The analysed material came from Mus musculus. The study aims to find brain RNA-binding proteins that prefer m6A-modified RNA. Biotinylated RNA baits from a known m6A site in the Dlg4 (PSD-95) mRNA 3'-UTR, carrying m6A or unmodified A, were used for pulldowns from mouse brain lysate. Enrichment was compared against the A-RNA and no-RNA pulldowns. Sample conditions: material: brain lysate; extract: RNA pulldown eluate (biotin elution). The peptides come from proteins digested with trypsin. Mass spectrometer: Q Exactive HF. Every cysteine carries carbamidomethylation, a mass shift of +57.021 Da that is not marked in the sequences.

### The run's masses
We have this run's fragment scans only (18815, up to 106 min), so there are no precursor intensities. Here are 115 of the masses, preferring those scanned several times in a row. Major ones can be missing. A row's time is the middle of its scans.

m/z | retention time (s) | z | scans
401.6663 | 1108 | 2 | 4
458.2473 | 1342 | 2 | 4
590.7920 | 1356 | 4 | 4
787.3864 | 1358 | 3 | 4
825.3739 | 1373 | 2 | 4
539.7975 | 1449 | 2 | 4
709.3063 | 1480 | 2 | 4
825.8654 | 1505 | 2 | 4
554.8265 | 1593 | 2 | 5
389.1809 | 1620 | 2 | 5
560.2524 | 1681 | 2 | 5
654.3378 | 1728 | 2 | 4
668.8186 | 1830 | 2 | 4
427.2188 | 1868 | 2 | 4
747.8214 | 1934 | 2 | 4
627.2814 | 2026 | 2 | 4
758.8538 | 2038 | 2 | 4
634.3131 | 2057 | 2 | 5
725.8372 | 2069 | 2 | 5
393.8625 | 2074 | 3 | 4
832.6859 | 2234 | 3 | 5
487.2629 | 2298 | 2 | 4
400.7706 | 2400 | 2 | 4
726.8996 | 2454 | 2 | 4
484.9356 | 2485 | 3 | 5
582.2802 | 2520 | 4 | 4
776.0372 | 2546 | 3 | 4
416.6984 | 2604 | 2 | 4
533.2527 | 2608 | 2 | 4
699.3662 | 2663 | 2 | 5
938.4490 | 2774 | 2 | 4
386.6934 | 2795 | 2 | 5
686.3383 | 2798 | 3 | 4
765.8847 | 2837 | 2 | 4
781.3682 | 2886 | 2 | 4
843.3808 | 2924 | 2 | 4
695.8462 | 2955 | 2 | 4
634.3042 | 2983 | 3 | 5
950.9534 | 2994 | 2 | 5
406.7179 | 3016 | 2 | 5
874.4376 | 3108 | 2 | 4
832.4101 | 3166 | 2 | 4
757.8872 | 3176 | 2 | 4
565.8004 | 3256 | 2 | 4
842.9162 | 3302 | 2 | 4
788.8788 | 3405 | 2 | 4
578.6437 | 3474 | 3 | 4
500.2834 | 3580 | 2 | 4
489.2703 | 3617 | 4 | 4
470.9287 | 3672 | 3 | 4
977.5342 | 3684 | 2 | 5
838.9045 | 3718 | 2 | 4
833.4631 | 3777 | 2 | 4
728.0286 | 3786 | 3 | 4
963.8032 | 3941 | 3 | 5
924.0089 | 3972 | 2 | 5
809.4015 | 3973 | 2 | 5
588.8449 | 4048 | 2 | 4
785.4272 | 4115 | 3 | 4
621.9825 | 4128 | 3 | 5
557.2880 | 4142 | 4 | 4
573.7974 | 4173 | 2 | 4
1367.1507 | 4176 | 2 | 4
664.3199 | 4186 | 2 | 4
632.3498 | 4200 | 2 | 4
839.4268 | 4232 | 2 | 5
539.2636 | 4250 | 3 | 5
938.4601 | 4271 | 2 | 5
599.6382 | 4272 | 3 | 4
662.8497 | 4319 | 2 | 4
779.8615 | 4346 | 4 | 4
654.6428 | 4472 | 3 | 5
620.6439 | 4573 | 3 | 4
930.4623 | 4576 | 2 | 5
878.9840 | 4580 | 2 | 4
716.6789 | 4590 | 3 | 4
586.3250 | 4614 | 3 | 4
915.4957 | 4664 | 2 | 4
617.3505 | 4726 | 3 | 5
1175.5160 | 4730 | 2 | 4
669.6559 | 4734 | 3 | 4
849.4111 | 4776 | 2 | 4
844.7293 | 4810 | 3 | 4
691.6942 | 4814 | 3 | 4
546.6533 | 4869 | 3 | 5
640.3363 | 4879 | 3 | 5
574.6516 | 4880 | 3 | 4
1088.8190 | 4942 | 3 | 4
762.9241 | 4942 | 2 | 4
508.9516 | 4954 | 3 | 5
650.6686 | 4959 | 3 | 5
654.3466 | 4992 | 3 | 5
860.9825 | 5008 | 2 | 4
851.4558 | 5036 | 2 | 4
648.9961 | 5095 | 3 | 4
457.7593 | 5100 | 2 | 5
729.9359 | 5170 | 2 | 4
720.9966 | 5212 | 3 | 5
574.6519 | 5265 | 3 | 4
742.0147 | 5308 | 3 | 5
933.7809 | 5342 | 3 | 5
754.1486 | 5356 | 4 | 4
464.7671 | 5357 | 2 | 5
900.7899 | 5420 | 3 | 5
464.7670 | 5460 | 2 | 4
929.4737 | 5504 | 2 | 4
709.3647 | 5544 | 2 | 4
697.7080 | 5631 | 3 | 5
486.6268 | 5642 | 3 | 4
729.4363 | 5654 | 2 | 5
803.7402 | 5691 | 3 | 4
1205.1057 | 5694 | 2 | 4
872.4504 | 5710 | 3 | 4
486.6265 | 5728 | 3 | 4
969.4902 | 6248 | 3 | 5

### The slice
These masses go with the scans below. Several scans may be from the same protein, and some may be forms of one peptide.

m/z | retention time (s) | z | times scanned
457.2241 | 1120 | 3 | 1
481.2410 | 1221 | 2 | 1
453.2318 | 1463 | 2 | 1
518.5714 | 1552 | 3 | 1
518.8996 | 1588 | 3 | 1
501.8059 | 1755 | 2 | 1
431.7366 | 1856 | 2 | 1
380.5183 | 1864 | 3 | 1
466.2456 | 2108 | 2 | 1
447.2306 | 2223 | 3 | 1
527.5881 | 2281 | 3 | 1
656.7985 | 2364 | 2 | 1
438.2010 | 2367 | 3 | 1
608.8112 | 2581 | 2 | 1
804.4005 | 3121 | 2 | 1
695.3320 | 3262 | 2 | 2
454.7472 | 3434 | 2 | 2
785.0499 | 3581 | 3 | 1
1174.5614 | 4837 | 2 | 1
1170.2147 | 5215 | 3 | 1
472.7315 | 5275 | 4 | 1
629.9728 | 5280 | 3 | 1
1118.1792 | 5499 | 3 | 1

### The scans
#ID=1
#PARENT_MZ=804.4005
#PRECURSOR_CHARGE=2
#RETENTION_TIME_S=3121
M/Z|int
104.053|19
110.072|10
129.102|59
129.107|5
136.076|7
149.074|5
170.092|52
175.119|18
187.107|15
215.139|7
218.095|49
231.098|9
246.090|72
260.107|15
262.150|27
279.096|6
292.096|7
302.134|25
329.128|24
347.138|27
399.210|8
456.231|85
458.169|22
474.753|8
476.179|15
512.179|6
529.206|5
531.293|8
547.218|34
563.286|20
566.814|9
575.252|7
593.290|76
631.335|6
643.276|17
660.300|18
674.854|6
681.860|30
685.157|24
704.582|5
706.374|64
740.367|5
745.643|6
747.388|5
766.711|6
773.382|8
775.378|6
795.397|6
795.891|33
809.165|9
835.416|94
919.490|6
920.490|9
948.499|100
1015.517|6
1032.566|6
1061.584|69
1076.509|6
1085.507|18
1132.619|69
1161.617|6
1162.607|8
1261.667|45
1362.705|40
Assignments: 175.119 [y1 +R], 262.150 [y2 +S], 399.210 [y3 +H], 456.231 [y4 +G], 593.290 [y5 +H], 706.374 [y6 +L], 835.416 [y7 +E], 948.499 [y8 +L], 474.753 [y8++], 1061.584 [y9 +L], 531.293 [y9++], 1132.619 [y10 +A], 566.814 [y10++], 1261.667 [y11 +E], 631.335 [y11++], 1362.705 [y12 +T], 681.860 [y12++], 246.090 [b2 +NM], 347.138 [b3 +T], 476.179 [b4 +E], 547.218 [b5 +A], 660.300 [b6 +L], 773.382 [b7 +L], 1015.517 [b9 +EL], 329.128 [b3-H2O], 458.169 [b4-H2O], 529.206 [b5-H2O], 643.276 [b6-NH3], 218.095 [a2], 795.397 [precursor-H2O++], 795.891 [precursor-NH3++], 231.098 [int. TE], 302.134 [int. TEA], 104.053 [immonium M], 110.072 [immonium H]
ID: NMTEALLELHGHSR
Assignment confidence: 99%
Not ruled out: n/a
Source protein: Coronin-2B (Coro2b, Q8BH44)

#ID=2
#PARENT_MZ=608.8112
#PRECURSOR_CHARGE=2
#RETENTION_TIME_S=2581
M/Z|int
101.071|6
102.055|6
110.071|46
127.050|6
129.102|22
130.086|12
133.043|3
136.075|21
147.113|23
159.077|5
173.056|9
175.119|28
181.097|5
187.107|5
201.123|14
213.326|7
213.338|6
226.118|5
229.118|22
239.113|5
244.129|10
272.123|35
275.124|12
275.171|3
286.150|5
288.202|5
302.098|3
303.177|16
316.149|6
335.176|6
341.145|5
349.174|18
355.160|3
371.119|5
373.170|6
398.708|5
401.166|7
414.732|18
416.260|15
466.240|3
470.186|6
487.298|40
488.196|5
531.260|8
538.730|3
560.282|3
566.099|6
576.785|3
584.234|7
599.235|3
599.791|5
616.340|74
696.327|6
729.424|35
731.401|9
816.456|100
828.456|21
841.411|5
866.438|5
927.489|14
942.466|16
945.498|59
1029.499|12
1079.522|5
Assignments: 175.119 [y1 +R], 303.177 [y2 +Q], 416.260 [y3 +I], 487.298 [y4 +A], 616.340 [y5 +E], 729.424 [y6 +I], 816.456 [y7 +S], 945.498 [y8 +E], 173.056 [b2 +GD], 272.123 [b3 +V], 401.166 [b4 +E], 488.196 [b5 +S], 286.150 [y2-NH3], 927.489 [y8-H2O], 470.186 [b5-H2O], 244.129 [a3], 373.170 [a4], 201.123 [int. SI], 229.118 [int. VE], 316.149 [int. VES], 101.071 [immonium Q], 102.055 [immonium E]
ID: GDVESIEAIQR
Assignment confidence: 99%
Not ruled out: n/a
Source protein: Leucine-rich PPR motif-containing protein, mitochondrial (Lrpprc, Q6PB66)

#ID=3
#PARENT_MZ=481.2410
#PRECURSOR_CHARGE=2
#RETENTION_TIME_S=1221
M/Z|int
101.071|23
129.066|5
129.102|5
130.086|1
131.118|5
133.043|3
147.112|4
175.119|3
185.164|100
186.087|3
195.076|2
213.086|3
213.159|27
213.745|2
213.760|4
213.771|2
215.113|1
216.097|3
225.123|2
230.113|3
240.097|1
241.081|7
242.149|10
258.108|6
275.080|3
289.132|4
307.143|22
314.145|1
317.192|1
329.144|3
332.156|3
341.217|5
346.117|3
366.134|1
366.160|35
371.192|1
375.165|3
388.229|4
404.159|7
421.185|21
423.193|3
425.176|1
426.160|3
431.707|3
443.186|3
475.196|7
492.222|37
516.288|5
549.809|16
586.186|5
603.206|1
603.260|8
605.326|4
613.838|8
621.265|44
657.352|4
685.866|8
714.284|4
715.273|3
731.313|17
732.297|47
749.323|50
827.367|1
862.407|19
Assignments: 147.112 [y1 +K], 307.143 [y2 +C], 421.185 [y3 +N], 492.222 [y4 +A], 621.265 [y5 +E], 749.323 [y6 +Q], 375.165 [y6++], 862.407 [y7 +L], 431.707 [y7++], 213.159 [b2 +VL], 341.217 [b3 +Q], 129.102 [y1-H2O], 130.086 [y1-NH3], 289.132 [y2-H2O], 404.159 [y3-NH3], 475.196 [y4-NH3], 603.260 [y5-H2O], 731.313 [y6-H2O], 732.297 [y6-NH3], 366.160 [y6-H2O++], 423.193 [y7-NH3++], 185.164 [a2], 186.087 [int. AN], 230.113 [int. QE-CO], 240.097 [int. QE-H2O], 242.149 [int. LQ], 258.108 [int. QE], 275.080 [int. NC], 329.144 [int. QEA], 346.117 [int. ANC], 371.192 [int. LQE], 443.186 [int. QEAN], 101.071 [immonium Q], 133.043 [immonium C(cam)]
ID: VLQEANCK
Assignment confidence: 99%
Not ruled out: n/a
Source protein: Coronin-2B (Coro2b, Q8BH44)

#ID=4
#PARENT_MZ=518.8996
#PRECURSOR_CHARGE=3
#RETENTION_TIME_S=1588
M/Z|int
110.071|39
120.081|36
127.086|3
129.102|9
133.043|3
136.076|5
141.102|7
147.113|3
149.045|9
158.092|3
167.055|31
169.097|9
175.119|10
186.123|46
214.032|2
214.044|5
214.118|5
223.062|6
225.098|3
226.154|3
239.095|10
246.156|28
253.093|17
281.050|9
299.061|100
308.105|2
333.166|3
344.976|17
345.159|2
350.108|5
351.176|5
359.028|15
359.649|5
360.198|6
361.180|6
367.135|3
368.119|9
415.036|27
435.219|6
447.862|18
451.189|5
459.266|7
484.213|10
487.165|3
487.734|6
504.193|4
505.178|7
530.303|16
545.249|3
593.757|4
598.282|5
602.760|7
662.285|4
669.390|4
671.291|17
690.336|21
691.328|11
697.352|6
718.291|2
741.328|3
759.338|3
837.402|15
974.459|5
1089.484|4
Assignments: 175.119 [y1 +R], 246.156 [y2 +A], 360.198 [y3 +N], 459.266 [y4 +V], 530.303 [y5 +A], 690.336 [y6 +C], 837.402 [y7 +F], 974.459 [y8 +H], 487.734 [y8++], 1089.484 [y9 +N[+0.9840]], 545.249 [y9++], 602.760 [y10++ +D], 671.291 [y11++ +H], 447.862 [y11+++], 214.118 [b2 +NV], 351.176 [b3 +H], 718.291 [b6 +DN[+0.9840]H], 359.649 [b6++], 158.092 [y1-NH3], 593.757 [y10-H2O++], 662.285 [y11-H2O++], 333.166 [b3-H2O], 504.193 [b8-H2O++], 186.123 [a2], 225.098 [int. HD-CO], 253.093 [int. HD], 308.105 [int. FC], 368.119 [int. HDN[+0.9840]], 505.178 [int. HDN[+0.9840]H], 110.071 [immonium H], 120.081 [immonium F], 133.043 [immonium C(cam)]
ID: NVHDN[+0.9840]HFCAVNAR
Assignment confidence: 99%
Not ruled out: n/a
Source protein: Coronin-2B (Coro2b, Q8BH44)

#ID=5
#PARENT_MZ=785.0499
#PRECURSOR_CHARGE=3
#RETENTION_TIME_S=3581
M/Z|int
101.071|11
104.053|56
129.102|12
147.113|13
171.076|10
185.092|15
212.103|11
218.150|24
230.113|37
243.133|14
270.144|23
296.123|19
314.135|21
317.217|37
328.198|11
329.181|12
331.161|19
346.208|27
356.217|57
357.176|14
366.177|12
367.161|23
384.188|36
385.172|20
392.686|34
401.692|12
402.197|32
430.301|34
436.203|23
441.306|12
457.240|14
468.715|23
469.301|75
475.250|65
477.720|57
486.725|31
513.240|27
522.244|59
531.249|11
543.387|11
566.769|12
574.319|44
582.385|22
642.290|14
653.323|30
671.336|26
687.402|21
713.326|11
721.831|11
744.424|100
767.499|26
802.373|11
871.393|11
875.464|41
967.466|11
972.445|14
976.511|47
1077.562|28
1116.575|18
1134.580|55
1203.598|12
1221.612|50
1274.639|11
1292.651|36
Assignments: 147.113 [y1 +K], 218.150 [y2 +A], 346.208 [y3 +Q], 475.250 [y4 +E], 574.319 [y5 +V], 687.402 [y6 +L], 744.424 [y7 +G], 875.464 [y8 +M], 976.511 [y9 +T], 1077.562 [y10 +T], 1134.580 [y11 +G], 1221.612 [y12 +S], 1292.651 [y13 +A], 230.113 [b2 +QT], 331.161 [b3 +T], 402.197 [b4 +A], 671.336 [b7 +PAT], 802.373 [b8 +M], 129.102 [y1-H2O], 328.198 [y3-H2O], 329.181 [y3-NH3], 457.240 [y4-H2O], 1116.575 [y11-H2O], 1203.598 [y12-H2O], 1274.639 [y13-H2O], 967.466 [y20-H2O++], 212.103 [b2-H2O], 314.135 [b3-NH3], 384.188 [b4-H2O], 385.172 [b4-NH3], 653.323 [b7-H2O], 871.393 [b9-H2O], 972.445 [b10-H2O], 101.071 [a1], 270.144 [int. TAP], 357.176 [int. VEQ], 104.053 [immonium M]
ID: QTTAPATMSTAASGTTMGLVEQAK
Assignment confidence: 99%
Not ruled out: n/a
Source protein: Calcium/calmodulin-dependent protein kinase type II subunit beta (Camk2b, P28652)

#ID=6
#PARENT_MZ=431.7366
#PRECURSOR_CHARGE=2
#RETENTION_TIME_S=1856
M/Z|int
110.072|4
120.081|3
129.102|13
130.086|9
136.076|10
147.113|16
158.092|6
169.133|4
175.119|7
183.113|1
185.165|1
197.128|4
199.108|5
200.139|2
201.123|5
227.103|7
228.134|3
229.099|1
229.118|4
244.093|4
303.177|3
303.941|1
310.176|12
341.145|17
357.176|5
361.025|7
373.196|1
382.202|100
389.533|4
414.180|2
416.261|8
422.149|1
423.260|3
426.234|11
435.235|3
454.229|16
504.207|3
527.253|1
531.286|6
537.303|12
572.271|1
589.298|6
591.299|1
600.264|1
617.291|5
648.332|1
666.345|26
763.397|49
Assignments: 147.113 [y1 +K], 310.176 [y2 +Y], 423.260 [y3 +I], 537.303 [y4 +N], 666.345 [y5 +E], 763.397 [y6 +P], 382.202 [y6++], 197.128 [b2 +VP], 129.102 [y1-H2O], 130.086 [y1-NH3], 648.332 [y5-H2O], 373.196 [y6-H2O++], 169.133 [a2], 199.108 [int. PE-CO], 200.139 [int. NI-CO], 227.103 [int. PE], 228.134 [int. NI], 244.093 [int. EN], 341.145 [int. PEN], 357.176 [int. ENI], 454.229 [int. PENI], 617.291 [int. PENIY], 136.076 [immonium Y]
ID: VPENIYK
Assignment confidence: 99%
Not ruled out: n/a
Source protein: Leucine-rich PPR motif-containing protein, mitochondrial (Lrpprc, Q6PB66)

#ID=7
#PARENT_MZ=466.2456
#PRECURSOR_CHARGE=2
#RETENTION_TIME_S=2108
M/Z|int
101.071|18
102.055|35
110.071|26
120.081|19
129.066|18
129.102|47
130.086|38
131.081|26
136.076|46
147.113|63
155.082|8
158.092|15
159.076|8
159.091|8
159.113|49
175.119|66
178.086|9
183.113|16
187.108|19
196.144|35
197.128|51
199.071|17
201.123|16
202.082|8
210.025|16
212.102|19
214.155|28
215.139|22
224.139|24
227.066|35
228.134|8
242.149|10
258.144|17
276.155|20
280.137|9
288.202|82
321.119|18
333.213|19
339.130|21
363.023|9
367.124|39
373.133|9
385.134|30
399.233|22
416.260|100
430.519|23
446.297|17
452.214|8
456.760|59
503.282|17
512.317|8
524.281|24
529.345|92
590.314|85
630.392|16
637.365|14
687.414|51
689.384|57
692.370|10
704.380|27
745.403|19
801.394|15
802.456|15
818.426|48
Assignments: 175.119 [y1 +R], 288.202 [y2 +L], 416.260 [y3 +Q], 529.345 [y4 +L], 630.392 [y5 +T], 687.414 [y6 +G], 158.092 [y1-NH3], 399.233 [y3-NH3], 512.317 [y4-NH3], 227.066 [b2-H2O], 385.134 [b4-H2O], 102.055 [a1], 101.071 [immonium Q]
ID: EDGTLQLR
Assignment confidence: 99%
Not ruled out: n/a
Source protein: Contactin-associated protein 1 (Cntnap1, O54991)

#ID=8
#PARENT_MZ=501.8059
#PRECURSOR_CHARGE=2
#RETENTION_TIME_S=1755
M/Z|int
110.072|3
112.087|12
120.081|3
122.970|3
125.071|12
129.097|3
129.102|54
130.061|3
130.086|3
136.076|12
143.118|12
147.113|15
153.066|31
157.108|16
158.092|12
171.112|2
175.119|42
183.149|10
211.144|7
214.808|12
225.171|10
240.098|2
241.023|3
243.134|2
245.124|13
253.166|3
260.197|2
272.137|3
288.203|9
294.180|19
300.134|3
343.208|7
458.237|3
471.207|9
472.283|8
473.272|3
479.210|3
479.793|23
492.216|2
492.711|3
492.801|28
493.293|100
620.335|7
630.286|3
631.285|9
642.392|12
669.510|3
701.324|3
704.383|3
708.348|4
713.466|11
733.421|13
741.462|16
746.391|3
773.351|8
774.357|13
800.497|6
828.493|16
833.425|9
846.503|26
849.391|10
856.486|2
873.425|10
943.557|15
Assignments: 175.119 [y1 +R], 620.335 [y6], 733.421 [y7 +L], 846.503 [y8 +L], 642.392 [b6], 741.462 [b7 +V], 828.493 [b8 +S], 157.108 [y1-H2O], 158.092 [y1-NH3], 245.124 [y2-NH3], 343.208 [y3-H2O], 253.166 [b2-NH3], 713.466 [a7], 800.497 [a8], 492.801 [precursor-H2O++], 493.293 [precursor-NH3++], 112.087 [immonium R-NH3]
ID: RLLTTGVSR
Assignment confidence: 99%
Not ruled out: n/a
Source protein: Coronin-2B (Coro2b, Q8BH44)

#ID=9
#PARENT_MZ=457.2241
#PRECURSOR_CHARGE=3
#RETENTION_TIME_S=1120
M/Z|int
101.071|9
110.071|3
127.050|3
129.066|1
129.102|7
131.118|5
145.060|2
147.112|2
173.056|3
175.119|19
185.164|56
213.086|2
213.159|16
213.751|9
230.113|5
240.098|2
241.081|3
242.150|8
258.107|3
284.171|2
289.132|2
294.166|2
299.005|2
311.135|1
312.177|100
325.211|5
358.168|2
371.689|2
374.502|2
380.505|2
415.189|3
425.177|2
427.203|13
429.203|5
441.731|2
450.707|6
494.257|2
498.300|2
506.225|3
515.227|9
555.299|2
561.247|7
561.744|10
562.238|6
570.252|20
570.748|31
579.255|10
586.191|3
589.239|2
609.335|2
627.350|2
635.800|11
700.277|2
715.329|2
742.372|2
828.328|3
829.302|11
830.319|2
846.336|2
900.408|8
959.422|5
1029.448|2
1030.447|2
Relative to scan 3, the neutral mass is about 408.18 Da heavier. Recurring here: that scan's b2. Moved by the same mass, divided by the ion's charge: that scan's y1 to 555.299 (y4 here), y2 to 715.329 (y5 here), y4 to 900.408 (y7 here), y5 to 1029.448 (y8 here), y6++ to 579.255 (y9++ here).
Assignments: 175.119 [y1 +R], 312.177 [y2 +H], 427.203 [y3 +N[+0.9840]], 555.299 [y4 +K], 715.329 [y5 +C], 358.168 [y5++], 415.189 [y6++ +N], 900.408 [y7 +A], 450.707 [y7++], 1029.448 [y8 +E], 515.227 [y8++], 579.255 [y9++ +Q], 635.800 [y10++ +L], 213.159 [b2 +VL], 294.166 [y2-H2O], 506.225 [y8-H2O++], 570.252 [y9-H2O++], 570.748 [y9-NH3++], 185.164 [a2], 230.113 [int. QE-CO], 240.098 [int. QE-H2O], 242.150 [int. LQ], 258.107 [int. QE], 289.132 [int. CK], 101.071 [immonium Q], 110.071 [immonium H]
ID: VLQEANCKN[+0.9840]HR
Assignment confidence: 99%
Not ruled out: n/a
Source protein: Coronin-2B (Coro2b, Q8BH44)

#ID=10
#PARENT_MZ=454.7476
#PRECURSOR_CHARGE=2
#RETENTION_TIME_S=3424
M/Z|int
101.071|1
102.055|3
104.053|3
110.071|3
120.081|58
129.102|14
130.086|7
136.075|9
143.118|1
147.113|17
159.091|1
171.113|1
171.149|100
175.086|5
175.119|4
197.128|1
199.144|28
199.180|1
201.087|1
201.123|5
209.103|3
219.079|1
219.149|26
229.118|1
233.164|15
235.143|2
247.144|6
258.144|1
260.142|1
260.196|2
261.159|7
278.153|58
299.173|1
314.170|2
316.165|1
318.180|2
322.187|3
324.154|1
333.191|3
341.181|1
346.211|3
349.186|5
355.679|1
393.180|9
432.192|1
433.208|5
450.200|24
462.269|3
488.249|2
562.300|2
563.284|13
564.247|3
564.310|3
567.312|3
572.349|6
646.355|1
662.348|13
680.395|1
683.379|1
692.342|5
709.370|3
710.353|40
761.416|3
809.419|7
Assignments: 147.113 [y1 +K], 278.153 [y2 +M], 393.180 [y3 +N[+0.9840]], 450.200 [y4 +G], 563.284 [y5 +L], 710.353 [y6 +F], 355.679 [y6++], 809.419 [y7 +V], 199.144 [b2 +VV], 346.211 [b3 +F], 129.102 [y1-H2O], 130.086 [y1-NH3], 260.142 [y2-H2O], 432.192 [y4-H2O], 171.149 [a2], 143.118 [int. LG-CO], 171.113 [int. LG], 219.149 [int. VF-CO], 233.164 [int. FL-CO], 247.144 [int. VF], 261.159 [int. FL], 318.180 [int. FLG], 433.208 [int. FLGN[+0.9840]], 104.053 [immonium M], 120.081 [immonium F]
ID: VVFLGN[+0.9840]MK
Assignment confidence: 99%
Not ruled out: n/a
Source protein: Coronin-2B (Coro2b, Q8BH44)

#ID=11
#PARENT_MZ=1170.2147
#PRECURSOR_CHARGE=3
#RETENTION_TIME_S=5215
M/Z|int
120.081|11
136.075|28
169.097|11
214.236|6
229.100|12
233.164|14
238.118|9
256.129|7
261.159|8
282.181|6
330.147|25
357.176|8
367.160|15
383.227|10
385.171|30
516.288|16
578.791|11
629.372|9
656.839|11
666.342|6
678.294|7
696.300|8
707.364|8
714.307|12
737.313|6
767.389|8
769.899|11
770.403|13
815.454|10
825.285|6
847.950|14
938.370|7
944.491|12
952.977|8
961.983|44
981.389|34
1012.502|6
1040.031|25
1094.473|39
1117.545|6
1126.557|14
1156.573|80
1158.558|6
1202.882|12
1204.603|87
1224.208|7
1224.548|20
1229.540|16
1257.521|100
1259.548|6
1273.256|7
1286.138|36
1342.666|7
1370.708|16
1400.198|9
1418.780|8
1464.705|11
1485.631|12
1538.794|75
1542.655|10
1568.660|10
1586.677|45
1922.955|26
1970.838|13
Assignments: 516.288 [y5], 629.372 [y6 +L], 815.454 [y7 +W], 944.491 [y8 +E], 1156.573 [y10 +PD], 578.791 [y10++], 1370.708 [y12 +LT], 1538.794 [y14 +PA], 769.899 [y14++], 1922.955 [y18], 961.983 [y18++], 1012.502 [y19++ +T], 1126.557 [y21++ +PM], 737.313 [b6], 981.389 [b8 +ED], 1094.473 [b9 +I], 1485.631 [b12 +YPM], 1586.677 [b13 +T], 1970.838 [b17], 952.977 [y18-H2O++], 1117.545 [y21-H2O++], 1568.660 [b13-H2O], 169.097 [int. PA], 229.100 [int. PM], 238.118 [int. TPG-H2O], 256.129 [int. TPG], 282.181 [int. PAL], 330.147 [int. PMT], 357.176 [int. TPGT], 383.227 [int. PALT], 385.171 [int. PGTE], 136.075 [immonium Y], 770.403 [y14++ isotope]
ID: RSDSYQEDIYPMTPGTEPALTPDEWLGGINR
Assignment confidence: 90%
Not ruled out: n/a
Source protein: Coronin-2B (Coro2b, Q8BH44)

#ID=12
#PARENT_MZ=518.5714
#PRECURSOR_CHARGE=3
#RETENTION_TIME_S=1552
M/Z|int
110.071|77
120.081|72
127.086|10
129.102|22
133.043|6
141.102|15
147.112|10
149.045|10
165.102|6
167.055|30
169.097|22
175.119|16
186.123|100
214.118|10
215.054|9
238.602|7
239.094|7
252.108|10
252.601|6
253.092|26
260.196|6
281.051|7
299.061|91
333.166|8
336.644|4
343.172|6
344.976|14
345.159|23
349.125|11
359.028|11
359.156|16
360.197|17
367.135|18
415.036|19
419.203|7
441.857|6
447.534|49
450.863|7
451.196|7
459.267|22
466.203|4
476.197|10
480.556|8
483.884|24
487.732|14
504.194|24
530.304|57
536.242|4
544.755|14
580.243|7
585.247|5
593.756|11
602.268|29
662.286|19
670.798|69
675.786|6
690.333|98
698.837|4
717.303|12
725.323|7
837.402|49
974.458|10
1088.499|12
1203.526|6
Relative to scan 4, this peptide measures about 0.98 Da lighter. The peaks in common include scan 4's y1, y3, y4, y5, y6, y7, y8 and y8++. Moved by the same mass, divided by the ion's charge: that scan's b6 to 717.303, b6++ to 359.156, y9 to 1088.499, y9++ to 544.755, y10++ to 602.268.
Assignments: 175.119 [y1 +R], 360.197 [y3 +NA], 459.267 [y4 +V], 530.304 [y5 +A], 690.333 [y6 +C], 837.402 [y7 +F], 419.203 [y7++], 974.458 [y8 +H], 487.732 [y8++], 1088.499 [y9 +N], 544.755 [y9++], 1203.526 [y10 +D], 602.268 [y10++], 670.798 [y11++ +H], 447.534 [y11+++], 480.556 [y12+++ +V], 214.118 [b2 +NV], 466.203 [b4 +HD], 580.243 [b5 +N], 717.303 [b6 +H], 359.156 [b6++], 343.172 [y3-NH3], 536.242 [y9-NH3++], 593.756 [y10-NH3++], 662.286 [y11-NH3++], 333.166 [b3-H2O], 504.194 [b8-NH3++], 186.123 [a2], 252.108 [int. NH], 253.092 [int. HD], 367.135 [int. HDN], 110.071 [immonium H], 120.081 [immonium F], 133.043 [immonium C(cam)]
ID: NVHDNHFCAVNAR
Assignment confidence: 99%
Not ruled out: n/a
Source protein: Coronin-2B (Coro2b, Q8BH44)

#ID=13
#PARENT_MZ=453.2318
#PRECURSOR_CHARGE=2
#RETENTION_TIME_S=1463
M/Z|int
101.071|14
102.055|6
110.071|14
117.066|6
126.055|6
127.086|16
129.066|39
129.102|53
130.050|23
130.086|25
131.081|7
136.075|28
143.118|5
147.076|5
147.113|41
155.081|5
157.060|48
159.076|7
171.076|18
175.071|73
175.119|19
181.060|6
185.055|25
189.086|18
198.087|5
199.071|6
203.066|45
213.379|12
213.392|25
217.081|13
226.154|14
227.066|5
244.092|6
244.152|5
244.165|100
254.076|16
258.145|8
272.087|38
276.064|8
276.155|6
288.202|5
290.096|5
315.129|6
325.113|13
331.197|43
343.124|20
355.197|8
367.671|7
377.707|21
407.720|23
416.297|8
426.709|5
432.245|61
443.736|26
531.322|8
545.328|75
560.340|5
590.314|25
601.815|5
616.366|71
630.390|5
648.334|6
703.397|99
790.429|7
Assignments: 147.113 [y1 +K], 244.165 [y2 +P], 331.197 [y3 +S], 432.245 [y4 +T], 545.328 [y5 +I], 616.366 [y6 +A], 703.397 [y7 +S], 790.429 [y8 +S], 203.066 [b2 +N[+0.9840]S], 290.096 [b3 +S], 129.102 [y1-H2O], 130.086 [y1-NH3], 226.154 [y2-H2O], 185.055 [b2-H2O], 272.087 [b3-H2O], 343.124 [b4-H2O], 175.071 [a2], 131.081 [int. SA-CO], 159.076 [int. SA], 171.076 [int. TS-H2O], 189.086 [int. TS]
ID: N[+0.9840]SSAITSPK
Assignment confidence: 99%
Not ruled out: n/a
Source protein: Calcium/calmodulin-dependent protein kinase type II subunit beta (Camk2b, P28652)

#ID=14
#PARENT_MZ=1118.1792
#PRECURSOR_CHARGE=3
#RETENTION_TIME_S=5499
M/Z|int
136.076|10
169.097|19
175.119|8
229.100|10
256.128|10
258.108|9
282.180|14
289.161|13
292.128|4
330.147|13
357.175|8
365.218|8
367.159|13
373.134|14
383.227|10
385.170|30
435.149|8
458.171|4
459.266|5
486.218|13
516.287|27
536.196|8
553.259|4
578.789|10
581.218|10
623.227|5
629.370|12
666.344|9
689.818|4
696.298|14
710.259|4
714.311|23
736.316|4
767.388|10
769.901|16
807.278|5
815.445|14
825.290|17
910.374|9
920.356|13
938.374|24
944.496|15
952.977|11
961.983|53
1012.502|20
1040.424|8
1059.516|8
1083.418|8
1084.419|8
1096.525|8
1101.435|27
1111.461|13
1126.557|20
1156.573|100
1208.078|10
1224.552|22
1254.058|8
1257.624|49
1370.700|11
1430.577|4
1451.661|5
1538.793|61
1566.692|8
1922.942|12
Compared with scan 11, the neutral mass is about 156.11 Da lighter. Shared peaks include that scan's y10++, y12, y14, y14++, y18, y18++, y19++ and y21++. Shifted by that mass: scan 11's b6 to 581.218 (b5 here), b8 to 825.290 (b7 here), b9 to 938.374 (b8 here), b13 to 1430.577 (b12 here).
Assignments: 175.119 [y1 +R], 289.161 [y2 +N], 459.266 [y4 +GI], 516.287 [y5 +G], 629.370 [y6 +L], 815.445 [y7 +W], 944.496 [y8 +E], 1059.516 [y9 +D], 1156.573 [y10 +P], 578.789 [y10++], 1257.624 [y11 +T], 1370.700 [y12 +L], 1538.793 [y14 +PA], 769.901 [y14++], 1922.942 [y18], 961.983 [y18++], 1012.502 [y19++ +T], 1126.557 [y21++ +PM], 1208.078 [y22++ +Y], 581.218 [b5], 710.259 [b6 +E], 825.290 [b7 +D], 938.374 [b8 +I], 1101.435 [b9 +Y], 1430.577 [b12 +PMT], 952.977 [y18-H2O++], 435.149 [b4-H2O], 807.278 [b7-H2O], 920.356 [b8-H2O], 1083.418 [b9-H2O], 1084.419 [b9-NH3], 910.374 [a8], 169.097 [int. PA], 229.100 [int. PM], 256.128 [int. TPG], 258.108 [int. QE], 282.180 [int. PAL], 292.128 [int. YQ], 330.147 [int. PMT], 357.175 [int. TPGT], 373.134 [int. QED], 383.227 [int. PALT], 385.170 [int. PGTE], 486.218 [int. QEDI], 536.196 [int. YQED], 553.259 [int. PGTEPA], 136.076 [immonium Y]
ID: SDSYQEDIYPMTPGTEPALTPDEWLGGINR
Assignment confidence: 99%
Not ruled out: n/a
Source protein: Coronin-2B (Coro2b, Q8BH44)

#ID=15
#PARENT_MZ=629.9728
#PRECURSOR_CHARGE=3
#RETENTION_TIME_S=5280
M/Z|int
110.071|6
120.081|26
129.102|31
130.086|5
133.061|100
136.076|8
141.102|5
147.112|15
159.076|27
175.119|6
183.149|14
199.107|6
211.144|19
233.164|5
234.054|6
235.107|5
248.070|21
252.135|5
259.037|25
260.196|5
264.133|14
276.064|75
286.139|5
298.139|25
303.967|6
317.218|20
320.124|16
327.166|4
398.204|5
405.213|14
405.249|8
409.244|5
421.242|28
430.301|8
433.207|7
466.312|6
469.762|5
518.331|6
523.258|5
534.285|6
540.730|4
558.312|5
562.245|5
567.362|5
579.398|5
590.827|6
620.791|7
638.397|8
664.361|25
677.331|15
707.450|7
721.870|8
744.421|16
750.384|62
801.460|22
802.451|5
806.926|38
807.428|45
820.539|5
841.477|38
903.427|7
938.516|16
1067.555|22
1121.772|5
Assignments: 147.112 [y1 +K], 260.196 [y2 +L], 317.218 [y3 +G], 430.301 [y4 +L], 567.362 [y5 +H], 638.397 [y6 +A], 801.460 [y7 +Y], 938.516 [y8 +H], 469.762 [y8++], 1067.555 [y9 +E], 534.285 [y9++], 590.827 [y10++ +I], 664.361 [y11++ +F], 721.870 [y12++ +D], 750.384 [y13++ +G], 806.926 [y14++ +L], 276.064 [b2 +DC], 129.102 [y1-H2O], 130.086 [y1-NH3], 248.070 [a2], 235.107 [int. YA], 286.139 [int. LGD], 320.124 [int. GDF], 433.207 [int. LGDF], 110.071 [immonium H], 120.081 [immonium F], 136.076 [immonium Y], 807.428 [y14++ isotope]
ID: DCLGDFIEHYAHLGLK
Assignment confidence: 99%
Not ruled out: n/a
Source protein: Purine-rich element-binding protein gamma (Purg, Q8R4E6)
Likely also present: RPLVLQLVNSTTEYAEFLHCK (4+, m/z 630.33): 466.312 [b4], 579.398 [b5], 707.450 [b6], 820.539 [b7]

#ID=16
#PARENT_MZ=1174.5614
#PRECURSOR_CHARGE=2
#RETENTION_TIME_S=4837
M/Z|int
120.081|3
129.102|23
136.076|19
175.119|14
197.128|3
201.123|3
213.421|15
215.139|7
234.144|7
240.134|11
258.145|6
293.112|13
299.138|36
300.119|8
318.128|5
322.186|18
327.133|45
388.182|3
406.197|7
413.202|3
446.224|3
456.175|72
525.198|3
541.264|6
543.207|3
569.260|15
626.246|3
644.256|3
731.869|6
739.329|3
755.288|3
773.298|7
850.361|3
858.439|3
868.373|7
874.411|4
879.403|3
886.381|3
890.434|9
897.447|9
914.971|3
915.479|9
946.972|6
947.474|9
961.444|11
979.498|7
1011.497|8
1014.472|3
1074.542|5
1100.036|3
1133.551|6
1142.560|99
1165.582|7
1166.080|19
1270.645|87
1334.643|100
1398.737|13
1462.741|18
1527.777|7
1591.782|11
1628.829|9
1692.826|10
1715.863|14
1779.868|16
Assignments: 175.119 [y1 +R], 322.186 [y2 +F], 874.411 [y6], 961.444 [y7 +S], 1334.643 [y10 +PYL], 1462.741 [y11 +K], 731.869 [y11++], 1591.782 [y12 +E], 1692.826 [y13 +T], 1779.868 [y14 +S], 890.434 [y14++], 946.972 [y15++ +I], 1011.497 [y16++ +E], 327.133 [b2 +YY], 456.175 [b3 +E], 569.260 [b4 +I], 886.381 [b7 +STE], 1014.472 [b8 +K], 897.447 [y7-CH4SO], 1270.645 [y10-CH4SO], 1398.737 [y11-CH4SO], 1527.777 [y12-CH4SO], 1628.829 [y13-CH4SO], 1715.863 [y14-CH4SO], 858.439 [y14-CH4SO++], 914.971 [y15-CH4SO++], 979.498 [y16-CH4SO++], 739.329 [b6-H2O], 868.373 [b7-H2O], 299.138 [a2], 541.264 [a4], 1142.560 [precursor-CH4SO++], 201.123 [int. IS], 240.134 [int. EK-H2O], 258.145 [int. EK], 293.112 [int. YE], 300.119 [int. STE-H2O], 318.128 [int. STE], 406.197 [int. YEI], 446.224 [int. STEK], 120.081 [immonium F], 136.076 [immonium Y], 947.474 [y15++ isotope]
ID: YYEISTEKPYLSYLM[+15.9949]EFR
Assignment confidence: 99%
Not ruled out: n/a
Source protein: Coronin-2B (Coro2b, Q8BH44)

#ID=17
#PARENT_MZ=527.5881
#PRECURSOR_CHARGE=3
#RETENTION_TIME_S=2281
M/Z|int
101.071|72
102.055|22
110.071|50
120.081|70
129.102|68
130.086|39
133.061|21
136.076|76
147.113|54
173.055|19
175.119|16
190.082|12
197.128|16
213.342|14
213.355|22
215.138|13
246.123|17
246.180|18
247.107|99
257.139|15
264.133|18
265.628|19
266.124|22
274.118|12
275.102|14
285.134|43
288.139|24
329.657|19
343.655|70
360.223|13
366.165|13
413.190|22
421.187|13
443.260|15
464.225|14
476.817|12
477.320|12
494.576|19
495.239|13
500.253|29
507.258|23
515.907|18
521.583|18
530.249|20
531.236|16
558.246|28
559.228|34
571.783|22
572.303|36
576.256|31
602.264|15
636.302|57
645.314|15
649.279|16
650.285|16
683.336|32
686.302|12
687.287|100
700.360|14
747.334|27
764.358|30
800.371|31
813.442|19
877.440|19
Assignments: 147.113 [y1 +K], 246.180 [y2 +V], 360.223 [y3 +N], 507.258 [y4 +M[+15.9949]], 636.302 [y5 +E], 764.358 [y6 +Q], 877.440 [y7 +L], 571.783 [y9++ +HQ], 645.314 [y10++ +F], 576.256 [b4], 129.102 [y1-H2O], 130.086 [y1-NH3], 443.260 [y4-CH4SO], 572.303 [y5-CH4SO], 700.360 [y6-CH4SO], 747.334 [y6-NH3], 813.442 [y7-CH4SO], 274.118 [b2-H2O], 275.102 [b2-NH3], 421.187 [b3-H2O], 558.246 [b4-H2O], 559.228 [b4-NH3], 686.302 [b5-H2O], 687.287 [b5-NH3], 343.655 [b5-H2O++], 800.371 [b6-NH3], 464.225 [b7-H2O++], 602.264 [b9-H2O++], 101.071 [a1], 264.133 [a2], 521.583 [precursor-H2O+++], 257.139 [int. FH-CO], 266.124 [int. HQ], 285.134 [int. FH], 413.190 [int. FHQ], 102.055 [immonium E], 110.071 [immonium H], 120.081 [immonium F], 136.076 [immonium Y]
ID: QYFHQLQEM[+15.9949]NVK
Assignment confidence: 99%
Not ruled out: n/a
Source protein: Leucine-rich PPR motif-containing protein, mitochondrial (Lrpprc, Q6PB66)

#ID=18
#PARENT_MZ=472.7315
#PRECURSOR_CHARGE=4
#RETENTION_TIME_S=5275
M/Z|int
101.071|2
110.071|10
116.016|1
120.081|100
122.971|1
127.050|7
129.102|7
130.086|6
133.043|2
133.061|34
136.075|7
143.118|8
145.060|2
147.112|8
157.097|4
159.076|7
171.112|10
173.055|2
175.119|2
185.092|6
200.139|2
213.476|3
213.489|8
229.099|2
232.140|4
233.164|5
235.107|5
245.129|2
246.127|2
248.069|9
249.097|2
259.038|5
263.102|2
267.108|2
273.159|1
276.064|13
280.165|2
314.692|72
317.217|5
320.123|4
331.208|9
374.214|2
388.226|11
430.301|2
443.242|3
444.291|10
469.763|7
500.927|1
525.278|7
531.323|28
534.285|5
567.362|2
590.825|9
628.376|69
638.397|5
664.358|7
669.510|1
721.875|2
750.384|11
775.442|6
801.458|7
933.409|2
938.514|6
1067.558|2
The same neutral mass as scan 15, at another charge and at about the same time. Shared peaks include that scan's y8, y8++, y9, y9++, y10++, y11++, y12++ and y13++.
Assignments: 147.112 [y1 +K], 317.217 [y3 +GL], 430.301 [y4 +L], 567.362 [y5 +H], 638.397 [y6 +A], 801.458 [y7 +Y], 938.514 [y8 +H], 469.763 [y8++], 1067.558 [y9 +E], 534.285 [y9++], 590.825 [y10++ +I], 664.358 [y11++ +F], 443.242 [y11+++], 721.875 [y12++ +D], 750.384 [y13++ +G], 276.064 [b2 +DC], 129.102 [y1-H2O], 130.086 [y1-NH3], 525.278 [y9-H2O++], 248.069 [a2], 320.123 [int. GDF], 110.071 [immonium H], 120.081 [immonium F], 133.043 [immonium C(cam)], 136.075 [immonium Y]
ID: DCLGDFIEHYAHLGLK
Assignment confidence: 99%
Not ruled out: n/a
Source protein: Purine-rich element-binding protein gamma (Purg, Q8R4E6)

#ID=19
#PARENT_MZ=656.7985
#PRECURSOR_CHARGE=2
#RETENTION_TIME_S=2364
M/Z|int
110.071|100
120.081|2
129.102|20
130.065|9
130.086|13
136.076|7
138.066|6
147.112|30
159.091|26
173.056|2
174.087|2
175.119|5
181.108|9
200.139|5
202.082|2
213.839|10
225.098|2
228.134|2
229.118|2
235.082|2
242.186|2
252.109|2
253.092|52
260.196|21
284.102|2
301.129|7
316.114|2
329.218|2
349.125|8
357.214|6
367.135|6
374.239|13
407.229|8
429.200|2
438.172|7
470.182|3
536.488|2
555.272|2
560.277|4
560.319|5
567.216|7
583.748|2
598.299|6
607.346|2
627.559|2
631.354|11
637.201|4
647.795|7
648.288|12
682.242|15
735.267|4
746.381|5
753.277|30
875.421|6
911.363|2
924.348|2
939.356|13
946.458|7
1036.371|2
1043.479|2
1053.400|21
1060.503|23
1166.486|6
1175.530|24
Assignments: 147.112 [y1 +K], 260.196 [y2 +L], 374.239 [y3 +N], 560.319 [y4 +W], 631.354 [y5 +A], 746.381 [y6 +D], 875.421 [y7 +E], 946.458 [y8 +A], 1060.503 [y9 +N], 1175.530 [y10 +D], 253.092 [b2 +HD], 367.135 [b3 +N], 438.172 [b4 +A], 567.216 [b5 +E], 682.242 [b6 +D], 753.277 [b7 +A], 939.356 [b8 +W], 470.182 [b8++], 1053.400 [b9 +N], 1166.486 [b10 +L], 583.748 [b10++], 129.102 [y1-H2O], 130.086 [y1-NH3], 242.186 [y2-H2O], 357.214 [y3-NH3], 1043.479 [y9-NH3], 235.082 [b2-H2O], 349.125 [b3-H2O], 735.267 [b7-H2O], 1036.371 [b9-NH3], 225.098 [a2], 911.363 [a8], 647.795 [precursor-H2O++], 648.288 [precursor-NH3++], 200.139 [int. NL-CO], 228.134 [int. NL], 301.129 [int. WN], 316.114 [int. AED], 110.071 [immonium H], 159.091 [immonium W]
ID: HDNAEDAWNLK
Assignment confidence: 99%
Not ruled out: n/a
Source protein: Leucine-rich PPR motif-containing protein, mitochondrial (Lrpprc, Q6PB66)

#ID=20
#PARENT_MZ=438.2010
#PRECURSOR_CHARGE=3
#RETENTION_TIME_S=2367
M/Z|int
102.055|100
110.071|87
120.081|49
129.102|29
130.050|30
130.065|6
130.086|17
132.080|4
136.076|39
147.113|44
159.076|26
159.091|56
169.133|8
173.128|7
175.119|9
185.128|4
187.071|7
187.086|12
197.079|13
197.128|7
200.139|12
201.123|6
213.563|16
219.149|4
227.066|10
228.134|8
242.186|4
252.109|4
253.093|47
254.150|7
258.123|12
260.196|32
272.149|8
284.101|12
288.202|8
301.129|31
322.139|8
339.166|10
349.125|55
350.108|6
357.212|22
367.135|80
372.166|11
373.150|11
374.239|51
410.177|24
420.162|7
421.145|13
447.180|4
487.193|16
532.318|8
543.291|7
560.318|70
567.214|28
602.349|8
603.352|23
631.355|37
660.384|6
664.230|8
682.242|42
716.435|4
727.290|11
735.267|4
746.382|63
The same neutral mass as scan 19, at another charge and at about the same time. The peaks in common include scan 19's b5, b6, y1, y2, y3, y4, y5 and y6.
Assignments: 147.113 [y1 +K], 260.196 [y2 +L], 374.239 [y3 +N], 560.318 [y4 +W], 631.355 [y5 +A], 746.382 [y6 +D], 253.093 [b2 +HD], 367.135 [b3 +N], 567.214 [b5 +AE], 682.242 [b6 +D], 129.102 [y1-H2O], 130.086 [y1-NH3], 242.186 [y2-H2O], 357.212 [y3-NH3], 543.291 [y4-NH3], 272.149 [y4-NH3++], 349.125 [b3-H2O], 350.108 [b3-NH3], 420.162 [b4-H2O], 421.145 [b4-NH3], 664.230 [b6-H2O], 735.267 [b7-H2O], 159.076 [int. DA-CO], 187.071 [int. DA], 200.139 [int. NL-CO], 228.134 [int. NL], 258.123 [int. AW], 301.129 [int. WN], 372.166 [int. AWN], 373.150 [int. DAW], 487.193 [int. DAWN], 102.055 [immonium E], 110.071 [immonium H], 159.091 [immonium W]
ID: HDNAEDAWNLK
Assignment confidence: 99%
Not ruled out: n/a
Source protein: Leucine-rich PPR motif-containing protein, mitochondrial (Lrpprc, Q6PB66)

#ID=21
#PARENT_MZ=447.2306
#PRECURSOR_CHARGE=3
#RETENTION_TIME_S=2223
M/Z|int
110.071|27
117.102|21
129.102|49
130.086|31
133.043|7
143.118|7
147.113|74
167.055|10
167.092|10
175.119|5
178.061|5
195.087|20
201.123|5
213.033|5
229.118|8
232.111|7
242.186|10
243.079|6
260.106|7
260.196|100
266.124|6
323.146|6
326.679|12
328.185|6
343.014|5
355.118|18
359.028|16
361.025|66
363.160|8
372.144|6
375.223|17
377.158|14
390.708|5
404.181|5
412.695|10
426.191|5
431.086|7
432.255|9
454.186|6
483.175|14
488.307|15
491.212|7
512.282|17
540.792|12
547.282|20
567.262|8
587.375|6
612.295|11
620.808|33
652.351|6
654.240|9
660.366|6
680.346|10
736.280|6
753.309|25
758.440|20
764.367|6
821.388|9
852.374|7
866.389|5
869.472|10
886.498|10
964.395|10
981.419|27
Assignments: 147.113 [y1 +K], 260.196 [y2 +I], 375.223 [y3 +D], 488.307 [y4 +L], 587.375 [y5 +V], 758.440 [y7 +GN], 886.498 [y8 +Q], 512.282 [y9++ +H], 540.792 [y10++ +G], 620.808 [y11++ +C], 260.106 [b2 +VC], 454.186 [b4 +GH], 753.309 [b7 +QGN], 377.158 [b7++], 852.374 [b8 +V], 129.102 [y1-H2O], 130.086 [y1-NH3], 242.186 [y2-H2O], 869.472 [y8-NH3], 612.295 [y11-NH3++], 736.280 [b7-NH3], 232.111 [a2], 426.191 [a4], 167.092 [int. GH-CO], 195.087 [int. GH], 201.123 [int. LD-CO], 229.118 [int. LD], 266.124 [int. HQ], 323.146 [int. GHQ], 328.185 [int. VLD], 355.118 [int. CGH], 483.175 [int. CGHQ], 110.071 [immonium H], 133.043 [immonium C(cam)]
ID: VCGHQGNVLDIK
Assignment confidence: 99%
Not ruled out: n/a
Source protein: Coronin-2B (Coro2b, Q8BH44)

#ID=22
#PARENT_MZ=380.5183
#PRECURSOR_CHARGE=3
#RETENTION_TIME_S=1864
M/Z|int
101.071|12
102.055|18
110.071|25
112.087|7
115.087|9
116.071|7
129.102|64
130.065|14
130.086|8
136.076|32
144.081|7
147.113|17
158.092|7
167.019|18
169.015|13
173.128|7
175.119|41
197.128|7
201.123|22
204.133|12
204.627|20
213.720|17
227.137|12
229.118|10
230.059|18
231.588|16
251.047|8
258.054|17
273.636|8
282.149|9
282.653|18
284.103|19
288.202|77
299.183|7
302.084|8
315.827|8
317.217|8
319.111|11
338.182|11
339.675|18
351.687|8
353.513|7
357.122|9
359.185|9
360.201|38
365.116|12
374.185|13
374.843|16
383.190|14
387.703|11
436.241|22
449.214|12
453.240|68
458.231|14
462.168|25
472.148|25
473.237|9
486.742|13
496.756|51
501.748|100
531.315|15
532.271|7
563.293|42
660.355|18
Assignments: 175.119 [y1 +R], 338.182 [y2 +Y], 563.293 [y4 +PQ], 282.149 [y4++], 360.201 [y5++ +R], 453.240 [y6++ +W], 496.756 [y7++ +S], 158.092 [y1-NH3], 449.214 [y3-NH3], 273.636 [y4-NH3++], 351.687 [y5-NH3++], 359.185 [precursor-CH4SO+++], 374.843 [precursor-NH3+++], 101.071 [immonium Q], 112.087 [immonium R-NH3], 136.076 [immonium Y]
ID: M[+15.9949]SWRPQYR
Assignment confidence: 99%
Not ruled out: n/a
Source protein: Coronin-2B (Coro2b, Q8BH44)

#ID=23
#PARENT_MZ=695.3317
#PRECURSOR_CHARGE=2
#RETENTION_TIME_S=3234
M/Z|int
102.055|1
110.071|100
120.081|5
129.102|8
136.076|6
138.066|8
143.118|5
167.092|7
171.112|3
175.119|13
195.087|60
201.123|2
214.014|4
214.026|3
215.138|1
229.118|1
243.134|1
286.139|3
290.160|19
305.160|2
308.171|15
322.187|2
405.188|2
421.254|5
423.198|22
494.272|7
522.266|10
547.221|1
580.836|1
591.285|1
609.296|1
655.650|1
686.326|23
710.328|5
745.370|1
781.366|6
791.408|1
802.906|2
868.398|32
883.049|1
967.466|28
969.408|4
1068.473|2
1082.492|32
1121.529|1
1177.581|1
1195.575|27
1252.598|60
Assignments: 175.119 [y1 +R], 322.187 [y2 +F], 421.254 [y3 +V], 710.328 [y5 +CE], 781.366 [y6 +A], 868.398 [y7 +S], 967.466 [y8 +V], 1082.492 [y9 +D], 1195.575 [y10 +L], 1252.598 [y11 +G], 195.087 [b2 +HG], 308.171 [b3 +L], 423.198 [b4 +D], 522.266 [b5 +V], 609.296 [b6 +S], 969.408 [b9 +ACE], 1068.473 [b10 +V], 305.160 [y2-NH3], 290.160 [b3-H2O], 405.188 [b4-H2O], 591.285 [b6-H2O], 167.092 [a2], 494.272 [a5], 686.326 [precursor-H2O++], 143.118 [int. GL-CO], 171.112 [int. GL], 201.123 [int. LD-CO], 229.118 [int. LD], 286.139 [int. GLD], 102.055 [immonium E], 110.071 [immonium H], 120.081 [immonium F]
ID: HGLDVSACEVFR
Assignment confidence: 99%
Not ruled out: n/a
Source protein: Coronin-2B (Coro2b, Q8BH44)

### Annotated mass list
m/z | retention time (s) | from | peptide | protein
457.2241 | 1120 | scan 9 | VLQEANCKN[+0.9840]HR | Coro2b
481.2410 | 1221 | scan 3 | VLQEANCK | Coro2b
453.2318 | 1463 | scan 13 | N[+0.9840]SSAITSPK | Camk2b
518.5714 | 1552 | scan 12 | NVHDNHFCAVNAR | Coro2b
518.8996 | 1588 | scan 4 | NVHDN[+0.9840]HFCAVNAR | Coro2b
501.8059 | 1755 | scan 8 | RLLTTGVSR | Coro2b
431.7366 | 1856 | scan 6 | VPENIYK | Lrpprc
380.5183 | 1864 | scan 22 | M[+15.9949]SWRPQYR | Coro2b
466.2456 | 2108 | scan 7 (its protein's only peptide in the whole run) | EDGTLQLR | Cntnap1 (rests on one peptide)
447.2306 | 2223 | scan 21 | VCGHQGNVLDIK | Coro2b
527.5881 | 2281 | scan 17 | QYFHQLQEM[+15.9949]NVK | Lrpprc
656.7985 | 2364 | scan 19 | HDNAEDAWNLK | Lrpprc
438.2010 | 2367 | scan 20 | HDNAEDAWNLK | Lrpprc
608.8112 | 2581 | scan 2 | GDVESIEAIQR | Lrpprc
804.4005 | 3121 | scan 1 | NMTEALLELHGHSR | Coro2b
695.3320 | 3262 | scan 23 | HGLDVSACEVFR | Coro2b
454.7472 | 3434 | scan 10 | VVFLGN[+0.9840]MK | Coro2b
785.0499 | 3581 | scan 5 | QTTAPATMSTAASGTTMGLVEQAK | Camk2b
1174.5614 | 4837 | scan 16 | YYEISTEKPYLSYLM[+15.9949]EFR | Coro2b
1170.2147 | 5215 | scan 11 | RSDSYQEDIYPMTPGTEPALTPDEWLGGINR | Coro2b
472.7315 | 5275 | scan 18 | DCLGDFIEHYAHLGLK | Purg
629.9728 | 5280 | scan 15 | DCLGDFIEHYAHLGLK | Purg
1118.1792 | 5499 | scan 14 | SDSYQEDIYPMTPGTEPALTPDEWLGGINR | Coro2b

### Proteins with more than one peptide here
- Scans 1, 3, 4, 8, 9, 10, 11, 12, 14, 16, 21, 22 and 23: 12 peptides of Coronin-2B (Coro2b, Q8BH44). These scans cover residues 6-13, 39-51, 83-94, 125-138, 214-224, 228-244, 297-314, 328-339 and 360-390 of its 480 residues.
- Scans 2, 6, 17, 19 and 20: 4 peptides of Leucine-rich PPR motif-containing protein, mitochondrial (Lrpprc, Q6PB66). These scans cover residues 605-623, 723-733 and 1152-1162 of its 1392 residues.
- Scans 5 and 13: 2 peptides of Calcium/calmodulin-dependent protein kinase type II subunit beta (Camk2b, P28652). These scans cover residues 319-342 and 361-369 of its 542 residues.